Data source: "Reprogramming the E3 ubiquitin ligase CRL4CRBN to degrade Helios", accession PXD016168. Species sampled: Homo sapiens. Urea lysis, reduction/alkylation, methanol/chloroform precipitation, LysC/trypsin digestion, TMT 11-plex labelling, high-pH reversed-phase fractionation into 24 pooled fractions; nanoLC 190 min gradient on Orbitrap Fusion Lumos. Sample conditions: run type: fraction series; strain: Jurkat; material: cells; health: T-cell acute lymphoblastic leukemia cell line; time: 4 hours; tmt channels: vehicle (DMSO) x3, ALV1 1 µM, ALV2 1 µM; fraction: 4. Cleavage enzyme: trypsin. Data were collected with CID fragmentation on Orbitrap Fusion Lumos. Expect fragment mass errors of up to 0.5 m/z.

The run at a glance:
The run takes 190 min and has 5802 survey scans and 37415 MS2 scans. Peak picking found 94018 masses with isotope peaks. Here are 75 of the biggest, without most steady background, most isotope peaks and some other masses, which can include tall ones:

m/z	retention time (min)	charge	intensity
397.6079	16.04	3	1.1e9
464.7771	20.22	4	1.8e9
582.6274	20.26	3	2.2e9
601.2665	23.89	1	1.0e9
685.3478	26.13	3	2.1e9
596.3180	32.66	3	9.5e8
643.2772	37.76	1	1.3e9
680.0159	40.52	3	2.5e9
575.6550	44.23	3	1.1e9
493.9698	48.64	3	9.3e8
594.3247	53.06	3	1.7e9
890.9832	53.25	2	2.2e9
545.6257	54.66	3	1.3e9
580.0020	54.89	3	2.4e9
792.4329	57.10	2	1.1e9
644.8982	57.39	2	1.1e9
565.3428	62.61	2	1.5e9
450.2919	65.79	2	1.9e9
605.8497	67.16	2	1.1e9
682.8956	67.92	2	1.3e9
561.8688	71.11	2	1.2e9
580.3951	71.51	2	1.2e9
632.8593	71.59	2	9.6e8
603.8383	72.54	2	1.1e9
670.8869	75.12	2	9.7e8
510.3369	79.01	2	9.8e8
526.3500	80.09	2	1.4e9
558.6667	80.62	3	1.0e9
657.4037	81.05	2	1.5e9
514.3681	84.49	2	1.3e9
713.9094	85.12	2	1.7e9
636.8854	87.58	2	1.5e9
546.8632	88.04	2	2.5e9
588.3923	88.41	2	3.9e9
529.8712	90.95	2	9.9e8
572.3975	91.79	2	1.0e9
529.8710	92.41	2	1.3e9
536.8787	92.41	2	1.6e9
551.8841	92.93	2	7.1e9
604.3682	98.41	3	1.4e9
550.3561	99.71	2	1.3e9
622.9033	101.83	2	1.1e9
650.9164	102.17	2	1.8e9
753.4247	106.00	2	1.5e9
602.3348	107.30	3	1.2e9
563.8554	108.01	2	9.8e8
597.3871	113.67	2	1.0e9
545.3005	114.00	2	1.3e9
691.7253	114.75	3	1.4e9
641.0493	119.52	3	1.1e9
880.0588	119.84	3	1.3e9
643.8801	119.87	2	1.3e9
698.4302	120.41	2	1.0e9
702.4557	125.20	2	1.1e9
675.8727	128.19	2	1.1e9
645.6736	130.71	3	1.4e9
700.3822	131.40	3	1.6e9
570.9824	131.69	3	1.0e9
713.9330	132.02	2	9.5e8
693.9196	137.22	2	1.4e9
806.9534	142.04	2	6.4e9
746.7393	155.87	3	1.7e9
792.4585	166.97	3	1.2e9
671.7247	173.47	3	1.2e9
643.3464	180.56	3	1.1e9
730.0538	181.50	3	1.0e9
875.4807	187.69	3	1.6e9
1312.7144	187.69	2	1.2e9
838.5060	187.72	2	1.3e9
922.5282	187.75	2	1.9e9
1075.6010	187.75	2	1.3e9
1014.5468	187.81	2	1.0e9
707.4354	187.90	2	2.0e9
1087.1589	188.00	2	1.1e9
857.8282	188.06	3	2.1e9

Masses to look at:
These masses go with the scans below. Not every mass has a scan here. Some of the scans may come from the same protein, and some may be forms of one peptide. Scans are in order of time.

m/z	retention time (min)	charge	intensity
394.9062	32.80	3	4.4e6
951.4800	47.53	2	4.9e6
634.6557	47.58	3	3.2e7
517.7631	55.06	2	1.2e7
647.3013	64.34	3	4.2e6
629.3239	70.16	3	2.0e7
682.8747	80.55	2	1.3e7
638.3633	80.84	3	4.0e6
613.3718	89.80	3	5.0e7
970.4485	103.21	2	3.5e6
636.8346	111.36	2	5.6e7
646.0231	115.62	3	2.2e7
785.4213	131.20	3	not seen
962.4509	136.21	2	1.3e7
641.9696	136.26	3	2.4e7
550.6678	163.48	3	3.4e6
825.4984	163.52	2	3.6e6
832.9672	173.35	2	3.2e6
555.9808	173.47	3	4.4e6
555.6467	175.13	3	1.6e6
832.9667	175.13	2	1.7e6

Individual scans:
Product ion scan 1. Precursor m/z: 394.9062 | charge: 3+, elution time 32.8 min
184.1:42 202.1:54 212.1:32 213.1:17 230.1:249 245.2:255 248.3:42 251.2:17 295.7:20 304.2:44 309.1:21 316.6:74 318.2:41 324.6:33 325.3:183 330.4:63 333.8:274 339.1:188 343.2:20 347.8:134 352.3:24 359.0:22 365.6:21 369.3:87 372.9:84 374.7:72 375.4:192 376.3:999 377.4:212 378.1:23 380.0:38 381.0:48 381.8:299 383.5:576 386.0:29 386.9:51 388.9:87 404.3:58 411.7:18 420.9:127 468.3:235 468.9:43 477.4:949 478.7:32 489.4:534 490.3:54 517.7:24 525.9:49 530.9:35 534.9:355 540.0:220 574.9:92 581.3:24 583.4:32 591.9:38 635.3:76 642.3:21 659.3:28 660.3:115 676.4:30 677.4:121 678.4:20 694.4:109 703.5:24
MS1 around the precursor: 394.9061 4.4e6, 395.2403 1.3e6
Rank 1: NDIHTLLK[+229.1629] (99%)
From: Eukaryotic translation elongation factor 1 epsilon-1 (EEF1E1, O43324)
Labelled peaks: 376.3 [y1] | 489.4 [y2] | 245.2 [y2++] | 703.5 [y4] | 352.3 [y4++] | 420.9 [y5++] | 477.4 [y6++] | 534.9 [y7++] | 230.1 [b2] | 343.2 [b3] | 581.3 [b5] | 694.4 [b6] | 347.8 [b6++] | 325.3 [b3-H2O] | 202.1 [a2] | 388.9 [precursor-H2O+++] | 377.4 [y1 iso1] | 490.3 [y2 iso1]

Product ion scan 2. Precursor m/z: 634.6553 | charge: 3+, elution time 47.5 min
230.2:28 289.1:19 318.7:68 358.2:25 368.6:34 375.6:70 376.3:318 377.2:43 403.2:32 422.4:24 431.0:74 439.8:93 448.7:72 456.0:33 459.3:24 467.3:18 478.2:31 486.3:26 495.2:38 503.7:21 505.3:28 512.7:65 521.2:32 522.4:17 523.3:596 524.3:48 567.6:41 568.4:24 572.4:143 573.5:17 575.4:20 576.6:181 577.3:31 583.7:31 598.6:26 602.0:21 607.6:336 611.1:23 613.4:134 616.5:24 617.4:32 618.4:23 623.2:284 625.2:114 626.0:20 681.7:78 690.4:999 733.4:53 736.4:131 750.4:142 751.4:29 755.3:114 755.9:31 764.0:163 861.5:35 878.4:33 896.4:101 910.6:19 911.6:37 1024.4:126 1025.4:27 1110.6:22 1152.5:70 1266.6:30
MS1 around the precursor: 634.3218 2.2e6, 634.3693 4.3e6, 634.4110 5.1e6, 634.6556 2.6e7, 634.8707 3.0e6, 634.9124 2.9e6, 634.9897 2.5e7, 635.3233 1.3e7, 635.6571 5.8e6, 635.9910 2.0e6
Rank 1: [+229.1629]-TFEEC[+57.0215]QQNLM[+15.9949]K[+229.1629] (99%)
From: E3 SUMO-protein ligase RanBP2 (RANBP2, P49792)
Labelled peaks: 376.3 [y1] | 523.3 [y2] | 318.7 [y3++] | 750.4 [y4] | 583.7 [y7++] | 478.2 [b2] | 736.4 [b4] | 896.4 [b5] | 448.7 [b5++] | 1024.4 [b6] | 512.7 [b6++] | 1152.5 [b7] | 576.6 [b7++] | 1266.6 [b8] | 690.4 [b9++] | 764.0 [b10++] | 358.2 [y1-H2O] | 505.3 [y2-H2O] | 733.4 [y4-NH3] | 861.5 [y5-NH3] | 439.8 [y5++ or b5-H2O++] | 625.2 [b8-H2O++ or b8-NH3++] | 755.3 [b10-H2O++ or b10-NH3++] | 377.2 [y1 iso1] | 524.3 [y2 iso1] | 751.4 [y4 iso1] | 1025.4 [b6 iso1]

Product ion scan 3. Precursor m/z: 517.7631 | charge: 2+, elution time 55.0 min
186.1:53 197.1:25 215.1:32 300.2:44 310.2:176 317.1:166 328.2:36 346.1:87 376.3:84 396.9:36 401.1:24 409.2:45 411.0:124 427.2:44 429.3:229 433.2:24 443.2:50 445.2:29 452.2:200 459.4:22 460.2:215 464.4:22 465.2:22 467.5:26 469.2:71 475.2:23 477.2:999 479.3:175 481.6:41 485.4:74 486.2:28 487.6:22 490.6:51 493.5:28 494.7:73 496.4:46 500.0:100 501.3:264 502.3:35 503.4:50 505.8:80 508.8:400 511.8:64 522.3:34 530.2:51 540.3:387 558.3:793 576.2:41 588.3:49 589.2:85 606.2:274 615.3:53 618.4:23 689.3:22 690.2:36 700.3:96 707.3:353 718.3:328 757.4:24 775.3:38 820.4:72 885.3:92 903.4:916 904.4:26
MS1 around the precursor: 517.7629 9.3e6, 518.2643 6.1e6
Rank 1: ITITEC[+57.0215]GQI (99%)
From: E3 SUMO-protein ligase RanBP2 (RANBP2, P49792)
Labelled peaks: 317.1 [y3] | 477.2 [y4] | 606.2 [y5] | 707.3 [y6] | 820.4 [y7] | 215.1 [b2] | 328.2 [b3] | 429.3 [b4] | 558.3 [b5] | 718.3 [b6] | 775.3 [b7] | 903.4 [b8] | 460.2 [y4-NH3] | 588.3 [y5-H2O] | 589.2 [y5-NH3] | 689.3 [y6-H2O] | 197.1 [b2-H2O] | 310.2 [b3-H2O] | 540.3 [b5-H2O] | 700.3 [b6-H2O] | 757.4 [b7-H2O] | 885.3 [b8-H2O] | 508.8 [precursor-H2O++]

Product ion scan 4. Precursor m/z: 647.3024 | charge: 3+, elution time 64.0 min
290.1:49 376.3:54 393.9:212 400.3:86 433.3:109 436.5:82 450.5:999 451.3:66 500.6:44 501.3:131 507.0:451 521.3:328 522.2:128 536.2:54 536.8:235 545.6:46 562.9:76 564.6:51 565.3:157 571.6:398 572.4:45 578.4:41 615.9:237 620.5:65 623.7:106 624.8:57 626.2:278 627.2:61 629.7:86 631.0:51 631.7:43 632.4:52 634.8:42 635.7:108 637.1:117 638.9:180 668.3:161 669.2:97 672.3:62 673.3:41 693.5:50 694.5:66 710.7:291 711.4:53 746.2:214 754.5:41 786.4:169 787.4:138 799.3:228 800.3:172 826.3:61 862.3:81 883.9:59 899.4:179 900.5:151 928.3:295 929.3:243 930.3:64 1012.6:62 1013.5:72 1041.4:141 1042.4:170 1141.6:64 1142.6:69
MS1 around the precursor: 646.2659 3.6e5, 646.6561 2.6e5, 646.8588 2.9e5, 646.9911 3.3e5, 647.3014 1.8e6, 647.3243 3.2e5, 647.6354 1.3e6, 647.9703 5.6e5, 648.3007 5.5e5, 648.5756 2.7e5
Rank 1: [+229.1629]-GEAGQNLLEMM[+15.9949]AC[+57.0215]DR (95%)
From: E3 SUMO-protein ligase RanBP2 (RANBP2, P49792) (or a close relative)
Labelled peaks: 290.1 [y2] | 668.3 [y5] | 799.3 [y6] | 400.3 [y6++] | 928.3 [y7] | 1041.4 [y8] | 634.8 [y10++] | 672.3 [b5] | 786.4 [b6] | 393.9 [b6++] | 899.4 [b7] | 450.5 [b7++] | 1012.6 [b8] | 507.0 [b8++] | 1141.6 [b9] | 571.6 [b9++] | 637.1 [b10++] | 710.7 [b11++] | 746.2 [b12++] | 521.3 [y4 or y8++]

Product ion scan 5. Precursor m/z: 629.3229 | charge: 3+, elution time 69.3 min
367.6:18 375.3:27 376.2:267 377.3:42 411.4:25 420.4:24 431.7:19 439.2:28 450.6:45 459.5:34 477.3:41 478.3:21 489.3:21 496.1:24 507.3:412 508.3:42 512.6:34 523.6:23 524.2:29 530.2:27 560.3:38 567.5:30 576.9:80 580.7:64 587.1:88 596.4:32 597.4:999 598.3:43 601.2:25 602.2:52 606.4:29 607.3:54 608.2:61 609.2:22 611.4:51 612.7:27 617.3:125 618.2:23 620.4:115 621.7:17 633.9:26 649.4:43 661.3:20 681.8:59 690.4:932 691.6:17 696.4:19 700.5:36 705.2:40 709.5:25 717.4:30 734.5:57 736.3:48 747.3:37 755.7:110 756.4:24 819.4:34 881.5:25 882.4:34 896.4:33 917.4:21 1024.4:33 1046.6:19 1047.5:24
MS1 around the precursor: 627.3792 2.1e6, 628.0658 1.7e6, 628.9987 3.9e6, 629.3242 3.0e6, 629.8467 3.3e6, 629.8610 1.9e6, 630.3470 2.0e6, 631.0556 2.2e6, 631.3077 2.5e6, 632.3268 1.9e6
Relative to scan 2, the neutral mass is about 16.00 Da lighter. Recurring here: that scan's b4, b5, b6, b9++ and y1. Moved by the same mass, divided by the ion's charge: scan 2's b10++ to 755.7, y2 to 507.3, y4 to 734.5.
Rank 1: [+229.1629]-TFEEC[+57.0215]QQNLMK[+229.1629] (99%)
From: E3 SUMO-protein ligase RanBP2 (RANBP2, P49792)
Labelled peaks: 376.2 [y1] | 507.3 [y2] | 620.4 [y3] | 734.5 [y4] | 607.3 [b3] | 736.3 [b4] | 896.4 [b5] | 1024.4 [b6] | 690.4 [b9++] | 755.7 [b10++] | 489.3 [y2-H2O] | 717.4 [y4-NH3] | 377.3 [y1 iso1] | 508.3 [y2 iso1]

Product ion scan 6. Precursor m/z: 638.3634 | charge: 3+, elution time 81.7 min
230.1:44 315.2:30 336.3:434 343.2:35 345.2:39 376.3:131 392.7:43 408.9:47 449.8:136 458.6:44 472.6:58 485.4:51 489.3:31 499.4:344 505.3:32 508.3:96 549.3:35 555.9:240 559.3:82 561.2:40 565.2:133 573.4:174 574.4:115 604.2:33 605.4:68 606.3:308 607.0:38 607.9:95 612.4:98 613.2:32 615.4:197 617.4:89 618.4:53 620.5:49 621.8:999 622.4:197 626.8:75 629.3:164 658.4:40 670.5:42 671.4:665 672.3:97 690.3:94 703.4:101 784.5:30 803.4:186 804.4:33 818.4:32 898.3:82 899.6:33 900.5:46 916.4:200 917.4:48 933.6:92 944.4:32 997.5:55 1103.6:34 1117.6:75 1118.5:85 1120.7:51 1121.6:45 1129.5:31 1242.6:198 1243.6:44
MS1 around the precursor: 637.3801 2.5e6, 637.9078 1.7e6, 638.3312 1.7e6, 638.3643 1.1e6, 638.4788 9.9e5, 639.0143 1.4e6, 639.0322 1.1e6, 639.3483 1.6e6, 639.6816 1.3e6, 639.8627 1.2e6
Rank 1: [+229.1629]-SAADELQANLPPTK[+229.1629] (99%)
From: Peroxisomal trans-2-enoyl-CoA reductase (PECR, Q9BY49)
Labelled peaks: 376.3 [y1] | 671.4 [y4] | 336.3 [y4++] | 784.5 [y5] | 898.3 [y6] | 449.8 [y6++] | 485.4 [y7++] | 549.3 [y8++] | 606.3 [y9++] | 703.4 [b5] | 944.4 [b7] | 508.3 [b8++] | 1129.5 [b9] | 565.2 [b9++] | 1242.6 [b10] | 621.8 [b10++] | 997.5 [b8-H2O] | 499.4 [b8-H2O++] | 672.3 [y4 iso1] | 1243.6 [b10 iso1]

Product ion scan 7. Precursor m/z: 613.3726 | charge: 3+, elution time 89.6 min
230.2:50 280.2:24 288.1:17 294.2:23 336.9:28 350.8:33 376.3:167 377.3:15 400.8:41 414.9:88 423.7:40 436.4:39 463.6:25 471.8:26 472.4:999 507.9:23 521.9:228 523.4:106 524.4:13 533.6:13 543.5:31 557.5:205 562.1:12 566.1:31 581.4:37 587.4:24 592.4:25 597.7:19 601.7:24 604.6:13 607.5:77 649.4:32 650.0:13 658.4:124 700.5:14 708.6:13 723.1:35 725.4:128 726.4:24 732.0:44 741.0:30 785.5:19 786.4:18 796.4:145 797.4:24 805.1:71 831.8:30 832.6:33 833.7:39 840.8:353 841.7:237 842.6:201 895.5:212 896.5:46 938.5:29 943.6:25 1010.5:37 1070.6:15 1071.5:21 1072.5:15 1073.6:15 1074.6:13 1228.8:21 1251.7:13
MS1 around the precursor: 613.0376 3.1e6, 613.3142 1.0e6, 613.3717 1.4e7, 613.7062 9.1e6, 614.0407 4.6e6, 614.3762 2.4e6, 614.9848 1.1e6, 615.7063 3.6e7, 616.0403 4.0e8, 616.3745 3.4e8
Rank 1: [+229.1629]-K[+229.1629]LQDVADSFK[+229.1629] (99%)
From: E3 SUMO-protein ligase RanBP2 (RANBP2, P49792) (or a close relative)
Labelled peaks: 376.3 [y1] | 523.4 [y2] | 725.4 [y4] | 796.4 [y5] | 895.5 [y6] | 1010.5 [y7] | 1251.7 [y9] | 587.4 [b1] | 294.2 [b1++] | 700.5 [b2] | 350.8 [b2++] | 414.9 [b3++] | 943.6 [b4] | 472.4 [b4++] | 521.9 [b5++] | 557.5 [b6++] | 1228.8 [b7] | 658.4 [b8++] | 732.0 [b9++] | 592.4 [y3-H2O] | 649.4 [b8-H2O++] | 723.1 [b9-H2O++] | 377.3 [y1 iso1] | 524.4 [y2 iso1] | 726.4 [y4 iso1] | 797.4 [y5 iso1] | 896.5 [y6 iso1]

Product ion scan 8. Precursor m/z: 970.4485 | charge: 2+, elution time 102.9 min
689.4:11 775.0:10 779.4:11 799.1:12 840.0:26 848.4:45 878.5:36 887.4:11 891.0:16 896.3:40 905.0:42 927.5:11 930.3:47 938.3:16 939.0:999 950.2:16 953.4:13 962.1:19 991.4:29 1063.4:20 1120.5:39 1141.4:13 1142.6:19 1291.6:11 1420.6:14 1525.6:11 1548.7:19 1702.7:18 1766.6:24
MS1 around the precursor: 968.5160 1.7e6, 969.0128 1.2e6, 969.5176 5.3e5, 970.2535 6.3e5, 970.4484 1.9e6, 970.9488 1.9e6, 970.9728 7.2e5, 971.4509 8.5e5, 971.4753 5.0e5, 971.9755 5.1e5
Rank 1: [+229.1629]-GEAGQNLLEMM[+15.9949]AC[+57.0215]DR (30%) / [+229.1629]-GEAGQNLLEM[+15.9949]MAC[+57.0215]DR (30%)
Localization is not certain.
From: E3 SUMO-protein ligase RanBP2 (RANBP2, P49792) (or a close relative), if the peptide is right
Labelled peaks for the leading candidate: none made

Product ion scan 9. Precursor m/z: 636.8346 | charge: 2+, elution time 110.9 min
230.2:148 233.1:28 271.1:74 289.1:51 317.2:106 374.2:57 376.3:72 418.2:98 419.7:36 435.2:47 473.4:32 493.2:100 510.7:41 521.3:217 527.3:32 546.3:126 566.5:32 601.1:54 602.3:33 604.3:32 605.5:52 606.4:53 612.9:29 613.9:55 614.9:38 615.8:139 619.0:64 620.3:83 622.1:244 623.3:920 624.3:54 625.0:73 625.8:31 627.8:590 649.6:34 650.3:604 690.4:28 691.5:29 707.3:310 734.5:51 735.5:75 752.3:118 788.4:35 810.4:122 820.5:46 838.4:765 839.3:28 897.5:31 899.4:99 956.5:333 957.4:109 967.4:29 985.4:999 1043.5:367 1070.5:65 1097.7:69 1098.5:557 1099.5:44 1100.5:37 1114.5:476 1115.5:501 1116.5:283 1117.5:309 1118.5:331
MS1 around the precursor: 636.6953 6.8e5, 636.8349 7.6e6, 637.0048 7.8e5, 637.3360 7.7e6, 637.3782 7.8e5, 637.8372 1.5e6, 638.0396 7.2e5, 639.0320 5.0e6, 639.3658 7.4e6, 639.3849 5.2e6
Rank 1: [+229.1629]-SGFEGMFIR (99%)
From: E3 SUMO-protein ligase RanBP2 (RANBP2, P49792)
Labelled peaks: 435.2 [y3] | 623.3 [y5] | 752.3 [y6] | 899.4 [y7] | 956.5 [y8] | 317.2 [b1] | 374.2 [b2] | 521.3 [b3] | 650.3 [b4] | 707.3 [b5] | 838.4 [b6] | 985.4 [b7] | 1098.5 [b8] | 271.1 [y2-NH3] | 418.2 [y3-NH3] | 820.5 [b6-H2O] | 967.4 [b7-H2O] | 289.1 [a1] | 493.2 [a3] | 810.4 [a6] | 1070.5 [a8] | 627.8 [precursor-H2O++] | 624.3 [y5 iso1] | 839.3 [b6 iso1] | 957.4 [y8 iso1] | 1099.5 [b8 iso1]

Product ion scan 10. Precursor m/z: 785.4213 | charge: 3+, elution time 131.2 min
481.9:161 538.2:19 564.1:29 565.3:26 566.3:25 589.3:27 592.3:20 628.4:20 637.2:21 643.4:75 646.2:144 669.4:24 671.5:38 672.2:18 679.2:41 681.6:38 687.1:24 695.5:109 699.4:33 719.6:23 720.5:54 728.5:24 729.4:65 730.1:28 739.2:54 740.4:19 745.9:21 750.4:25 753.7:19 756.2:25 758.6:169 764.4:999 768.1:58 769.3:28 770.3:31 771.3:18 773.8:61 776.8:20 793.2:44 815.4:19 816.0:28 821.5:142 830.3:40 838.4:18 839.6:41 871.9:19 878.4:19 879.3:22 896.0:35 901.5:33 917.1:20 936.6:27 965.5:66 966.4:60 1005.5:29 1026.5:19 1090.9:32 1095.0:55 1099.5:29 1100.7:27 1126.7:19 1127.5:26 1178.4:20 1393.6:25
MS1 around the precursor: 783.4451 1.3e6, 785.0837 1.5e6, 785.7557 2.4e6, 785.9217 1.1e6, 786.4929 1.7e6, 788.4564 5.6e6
Rank 1: [+229.1629]-K[+229.1629]MEDLTNVSSLLNM[+15.9949]ER (99%)
From: Centromere protein Q (CENPQ, Q7L2Z9)
Labelled peaks: 965.5 [y8] | 481.9 [b4++] | 646.2 [b7++] | 695.5 [b8++]

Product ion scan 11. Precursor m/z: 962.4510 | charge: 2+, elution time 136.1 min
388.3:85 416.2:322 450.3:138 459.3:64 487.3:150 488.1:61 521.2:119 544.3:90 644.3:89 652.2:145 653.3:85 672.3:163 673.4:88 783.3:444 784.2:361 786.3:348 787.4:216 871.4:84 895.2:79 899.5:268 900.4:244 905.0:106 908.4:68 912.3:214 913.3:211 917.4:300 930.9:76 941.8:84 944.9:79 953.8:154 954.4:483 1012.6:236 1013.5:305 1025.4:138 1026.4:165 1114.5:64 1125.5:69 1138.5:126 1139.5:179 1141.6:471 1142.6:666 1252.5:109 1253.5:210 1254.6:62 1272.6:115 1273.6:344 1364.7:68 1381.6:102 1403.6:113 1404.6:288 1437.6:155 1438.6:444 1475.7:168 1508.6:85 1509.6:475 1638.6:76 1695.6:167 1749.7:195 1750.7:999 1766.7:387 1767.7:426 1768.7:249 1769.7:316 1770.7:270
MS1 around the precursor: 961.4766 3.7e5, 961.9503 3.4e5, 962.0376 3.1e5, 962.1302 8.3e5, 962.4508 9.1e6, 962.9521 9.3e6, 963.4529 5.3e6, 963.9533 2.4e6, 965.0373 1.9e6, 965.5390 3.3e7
Compared with scan 4, the neutral mass is about 16.00 Da lighter. Shared peaks include scan 4's b5, b6, b7, b8 and b9. Moved by the same mass: scan 4's y5 to 652.2, y6 to 783.3, y7 to 912.3, y8 to 1025.4.
Rank 1: [+229.1629]-GEAGQNLLEMMAC[+57.0215]DR (99%)
From: E3 SUMO-protein ligase RanBP2 (RANBP2, P49792) (or a close relative)
Labelled peaks: 450.3 [y3] | 521.2 [y4] | 652.2 [y5] | 783.3 [y6] | 912.3 [y7] | 1025.4 [y8] | 1138.5 [y9] | 1252.5 [y10] | 1437.6 [y12] | 1508.6 [y13] | 416.2 [b2] | 487.3 [b3] | 544.3 [b4] | 672.3 [b5] | 786.3 [b6] | 899.5 [b7] | 1012.6 [b8] | 1141.6 [b9] | 1272.6 [b10] | 1403.6 [b11] | 1749.7 [b14] | 895.2 [y7-NH3] | 388.3 [a2] | 459.3 [a3] | 644.3 [a5] | 871.4 [a7] | 953.8 [precursor-H2O++] | 954.4 [precursor-NH3++] | 488.1 [b3 iso1] | 673.4 [b5 iso1] | 787.4 [b6 iso1]

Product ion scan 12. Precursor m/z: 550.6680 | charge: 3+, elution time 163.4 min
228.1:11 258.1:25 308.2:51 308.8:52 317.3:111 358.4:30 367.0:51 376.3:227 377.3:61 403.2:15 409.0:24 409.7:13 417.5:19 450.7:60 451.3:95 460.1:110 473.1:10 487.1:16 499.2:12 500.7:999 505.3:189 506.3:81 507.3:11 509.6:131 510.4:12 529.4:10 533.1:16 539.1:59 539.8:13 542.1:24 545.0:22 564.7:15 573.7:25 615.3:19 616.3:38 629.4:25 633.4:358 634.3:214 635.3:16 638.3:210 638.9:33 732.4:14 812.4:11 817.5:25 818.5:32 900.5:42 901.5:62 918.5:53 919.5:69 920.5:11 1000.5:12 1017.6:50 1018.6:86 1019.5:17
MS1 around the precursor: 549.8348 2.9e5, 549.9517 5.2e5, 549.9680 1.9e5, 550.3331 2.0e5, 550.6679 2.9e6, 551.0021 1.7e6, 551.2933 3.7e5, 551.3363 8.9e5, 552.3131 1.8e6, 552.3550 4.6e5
Rank 1: [+229.1629]-FIVDLTVQEK[+229.1629] (99%)
From: Eukaryotic translation elongation factor 1 epsilon-1 (EEF1E1, O43324)
Labelled peaks: 376.3 [y1] | 505.3 [y2] | 633.4 [y3] | 317.3 [y3++] | 817.5 [b5] | 918.5 [b6] | 460.1 [b6++] | 1017.6 [b7] | 509.6 [b7++] | 638.3 [b9++] | 616.3 [y3-NH3] | 900.5 [b6-H2O] | 500.7 [b7-H2O++] | 506.3 [y2 iso1]

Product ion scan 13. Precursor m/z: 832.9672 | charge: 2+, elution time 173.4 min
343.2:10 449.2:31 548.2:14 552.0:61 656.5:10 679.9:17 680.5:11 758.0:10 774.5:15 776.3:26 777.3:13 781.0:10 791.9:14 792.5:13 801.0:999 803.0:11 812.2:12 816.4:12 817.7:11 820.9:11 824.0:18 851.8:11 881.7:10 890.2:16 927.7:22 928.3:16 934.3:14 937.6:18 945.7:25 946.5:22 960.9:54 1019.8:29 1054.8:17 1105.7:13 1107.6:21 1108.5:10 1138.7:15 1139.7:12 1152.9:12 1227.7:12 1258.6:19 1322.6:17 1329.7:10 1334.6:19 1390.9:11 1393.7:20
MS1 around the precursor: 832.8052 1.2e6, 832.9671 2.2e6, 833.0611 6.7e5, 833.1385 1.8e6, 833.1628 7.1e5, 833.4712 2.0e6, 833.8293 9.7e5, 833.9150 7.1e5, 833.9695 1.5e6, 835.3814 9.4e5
Rank 1: [+229.1629]-ITM[+15.9949]ELFSNIVPR (90%)
From: E3 SUMO-protein ligase RanBP2 (RANBP2, P49792)
Labelled peaks: 945.7 [y8] | 1393.7 [b10] | 927.7 [y8-H2O]

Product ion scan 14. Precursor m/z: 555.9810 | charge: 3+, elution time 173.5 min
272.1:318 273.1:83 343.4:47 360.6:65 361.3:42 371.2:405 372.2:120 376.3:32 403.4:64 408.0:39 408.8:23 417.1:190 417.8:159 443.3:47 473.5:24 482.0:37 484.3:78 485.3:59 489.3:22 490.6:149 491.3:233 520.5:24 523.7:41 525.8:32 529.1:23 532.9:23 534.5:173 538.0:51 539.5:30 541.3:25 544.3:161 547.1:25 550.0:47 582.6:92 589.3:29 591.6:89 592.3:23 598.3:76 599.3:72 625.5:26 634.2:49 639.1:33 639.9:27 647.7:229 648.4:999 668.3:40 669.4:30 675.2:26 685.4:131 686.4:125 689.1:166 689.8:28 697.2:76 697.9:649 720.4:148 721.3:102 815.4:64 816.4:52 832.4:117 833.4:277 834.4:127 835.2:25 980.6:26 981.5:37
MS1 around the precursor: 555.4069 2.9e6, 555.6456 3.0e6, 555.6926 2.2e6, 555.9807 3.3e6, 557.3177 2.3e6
Rank 1: [+229.1629]-ITM[+15.9949]ELFSNIVPR picked at isotope +1 (98%)
From: E3 SUMO-protein ligase RanBP2 (RANBP2, P49792)
Labelled peaks: 272.1 [y2] | 371.2 [y3] | 484.3 [y4] | 598.3 [y5] | 685.4 [y6] | 832.4 [y7] | 720.4 [b4] | 833.4 [b5] | 980.6 [b6] | 490.6 [b6++] | 534.5 [b7++] | 591.6 [b8++] | 647.7 [b9++] | 582.6 [b8-H2O++] | 417.1 [y7++ or b5++] | 372.2 [y3 iso1] | 834.4 [b5 iso1]

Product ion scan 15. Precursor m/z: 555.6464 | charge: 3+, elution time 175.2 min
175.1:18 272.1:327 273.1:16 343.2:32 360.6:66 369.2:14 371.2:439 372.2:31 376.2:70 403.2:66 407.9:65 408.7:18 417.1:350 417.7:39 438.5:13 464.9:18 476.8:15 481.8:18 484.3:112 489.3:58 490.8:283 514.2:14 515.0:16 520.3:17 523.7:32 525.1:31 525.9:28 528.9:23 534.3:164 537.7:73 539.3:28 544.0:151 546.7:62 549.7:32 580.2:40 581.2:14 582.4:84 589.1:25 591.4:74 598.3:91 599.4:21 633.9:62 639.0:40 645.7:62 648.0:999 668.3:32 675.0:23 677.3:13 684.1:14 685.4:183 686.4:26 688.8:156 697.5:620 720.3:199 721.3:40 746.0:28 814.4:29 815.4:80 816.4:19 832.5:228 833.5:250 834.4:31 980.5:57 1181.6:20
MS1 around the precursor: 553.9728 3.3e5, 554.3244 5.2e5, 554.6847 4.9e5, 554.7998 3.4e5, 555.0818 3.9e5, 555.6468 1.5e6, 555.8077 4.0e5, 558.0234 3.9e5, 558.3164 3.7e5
Rank 1: [+229.1629]-ITM[+15.9949]ELFSNIVPR (99%)
From: E3 SUMO-protein ligase RanBP2 (RANBP2, P49792)
Labelled peaks: 175.1 [y1] | 272.1 [y2] | 371.2 [y3] | 484.3 [y4] | 598.3 [y5] | 685.4 [y6] | 832.5 [y7] | 417.1 [y7++] | 537.7 [y9++] | 720.3 [b4] | 833.5 [b5] | 980.5 [b6] | 490.8 [b6++] | 534.3 [b7++] | 1181.6 [b8] | 648.0 [b9++] | 697.5 [b10++] | 746.0 [b11++] | 580.2 [y5-H2O] | 814.4 [y7-H2O] | 528.9 [y9-H2O++] | 582.4 [b8-H2O++] | 639.0 [b9-H2O++] | 688.8 [b10-H2O++ or b10-NH3++] | 815.4 [b5-H2O or y7-NH3] | 372.2 [y3 iso1] | 581.2 [y5-H2O iso1] | 599.4 [y5 iso1] | 686.4 [y6 iso1] | 721.3 [b4 iso1] | 834.4 [b5 iso1]

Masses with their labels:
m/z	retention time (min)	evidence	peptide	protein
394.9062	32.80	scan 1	NDIHTLLK[+229.1629]	EEF1E1
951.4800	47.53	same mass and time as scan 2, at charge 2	[+229.1629]-TFEEC[+57.0215]QQNLM[+15.9949]K[+229.1629]	RANBP2
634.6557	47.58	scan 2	[+229.1629]-TFEEC[+57.0215]QQNLM[+15.9949]K[+229.1629]	RANBP2
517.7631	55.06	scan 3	ITITEC[+57.0215]GQI	RANBP2
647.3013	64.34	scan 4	[+229.1629]-GEAGQNLLEMM[+15.9949]AC[+57.0215]DR	RANBP2 (or a close relative)
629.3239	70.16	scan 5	[+229.1629]-TFEEC[+57.0215]QQNLMK[+229.1629]	RANBP2
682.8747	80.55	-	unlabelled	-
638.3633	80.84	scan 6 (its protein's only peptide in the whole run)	[+229.1629]-SAADELQANLPPTK[+229.1629]	PECR (rests on one peptide)
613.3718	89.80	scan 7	[+229.1629]-K[+229.1629]LQDVADSFK[+229.1629]	RANBP2 (or a close relative)
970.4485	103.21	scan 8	[+229.1629]-GEAGQNLLEMM[+15.9949]AC[+57.0215]DR (only a guess)	RANBP2 (or a close relative), if the peptide is right
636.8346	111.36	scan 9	[+229.1629]-SGFEGMFIR	RANBP2
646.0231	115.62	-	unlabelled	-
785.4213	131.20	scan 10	[+229.1629]-K[+229.1629]MEDLTNVSSLLNM[+15.9949]ER	CENPQ
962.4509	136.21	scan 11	[+229.1629]-GEAGQNLLEMMAC[+57.0215]DR	RANBP2 (or a close relative)
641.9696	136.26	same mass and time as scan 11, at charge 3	[+229.1629]-GEAGQNLLEMMAC[+57.0215]DR	RANBP2 (or a close relative)
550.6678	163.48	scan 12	[+229.1629]-FIVDLTVQEK[+229.1629]	EEF1E1
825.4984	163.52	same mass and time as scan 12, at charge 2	[+229.1629]-FIVDLTVQEK[+229.1629]	EEF1E1
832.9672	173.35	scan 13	[+229.1629]-ITM[+15.9949]ELFSNIVPR	RANBP2
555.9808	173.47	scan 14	[+229.1629]-ITM[+15.9949]ELFSNIVPR picked at isotope +1	RANBP2
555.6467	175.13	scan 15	[+229.1629]-ITM[+15.9949]ELFSNIVPR	RANBP2
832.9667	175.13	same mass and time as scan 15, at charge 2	[+229.1629]-ITM[+15.9949]ELFSNIVPR	RANBP2

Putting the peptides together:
- Scans 1 and 12: 2 peptides of Eukaryotic translation elongation factor 1 epsilon-1 (EEF1E1, O43324). These scans cover residues 89-96 and 127-136 of its 174 residues.
- Scans 2, 3, 4, 5, 7, 9, 11, 13, 14 and 15: 6 peptides of E3 SUMO-protein ligase RanBP2 (RANBP2, P49792). These scans cover residues 336-350, 1773-1781, 2424-2433, 3036-3046, 3080-3091 and 3216-3224 of its 3224 residues. 2 of the peptides could also come from a close relative. Scan 8 may belong here too.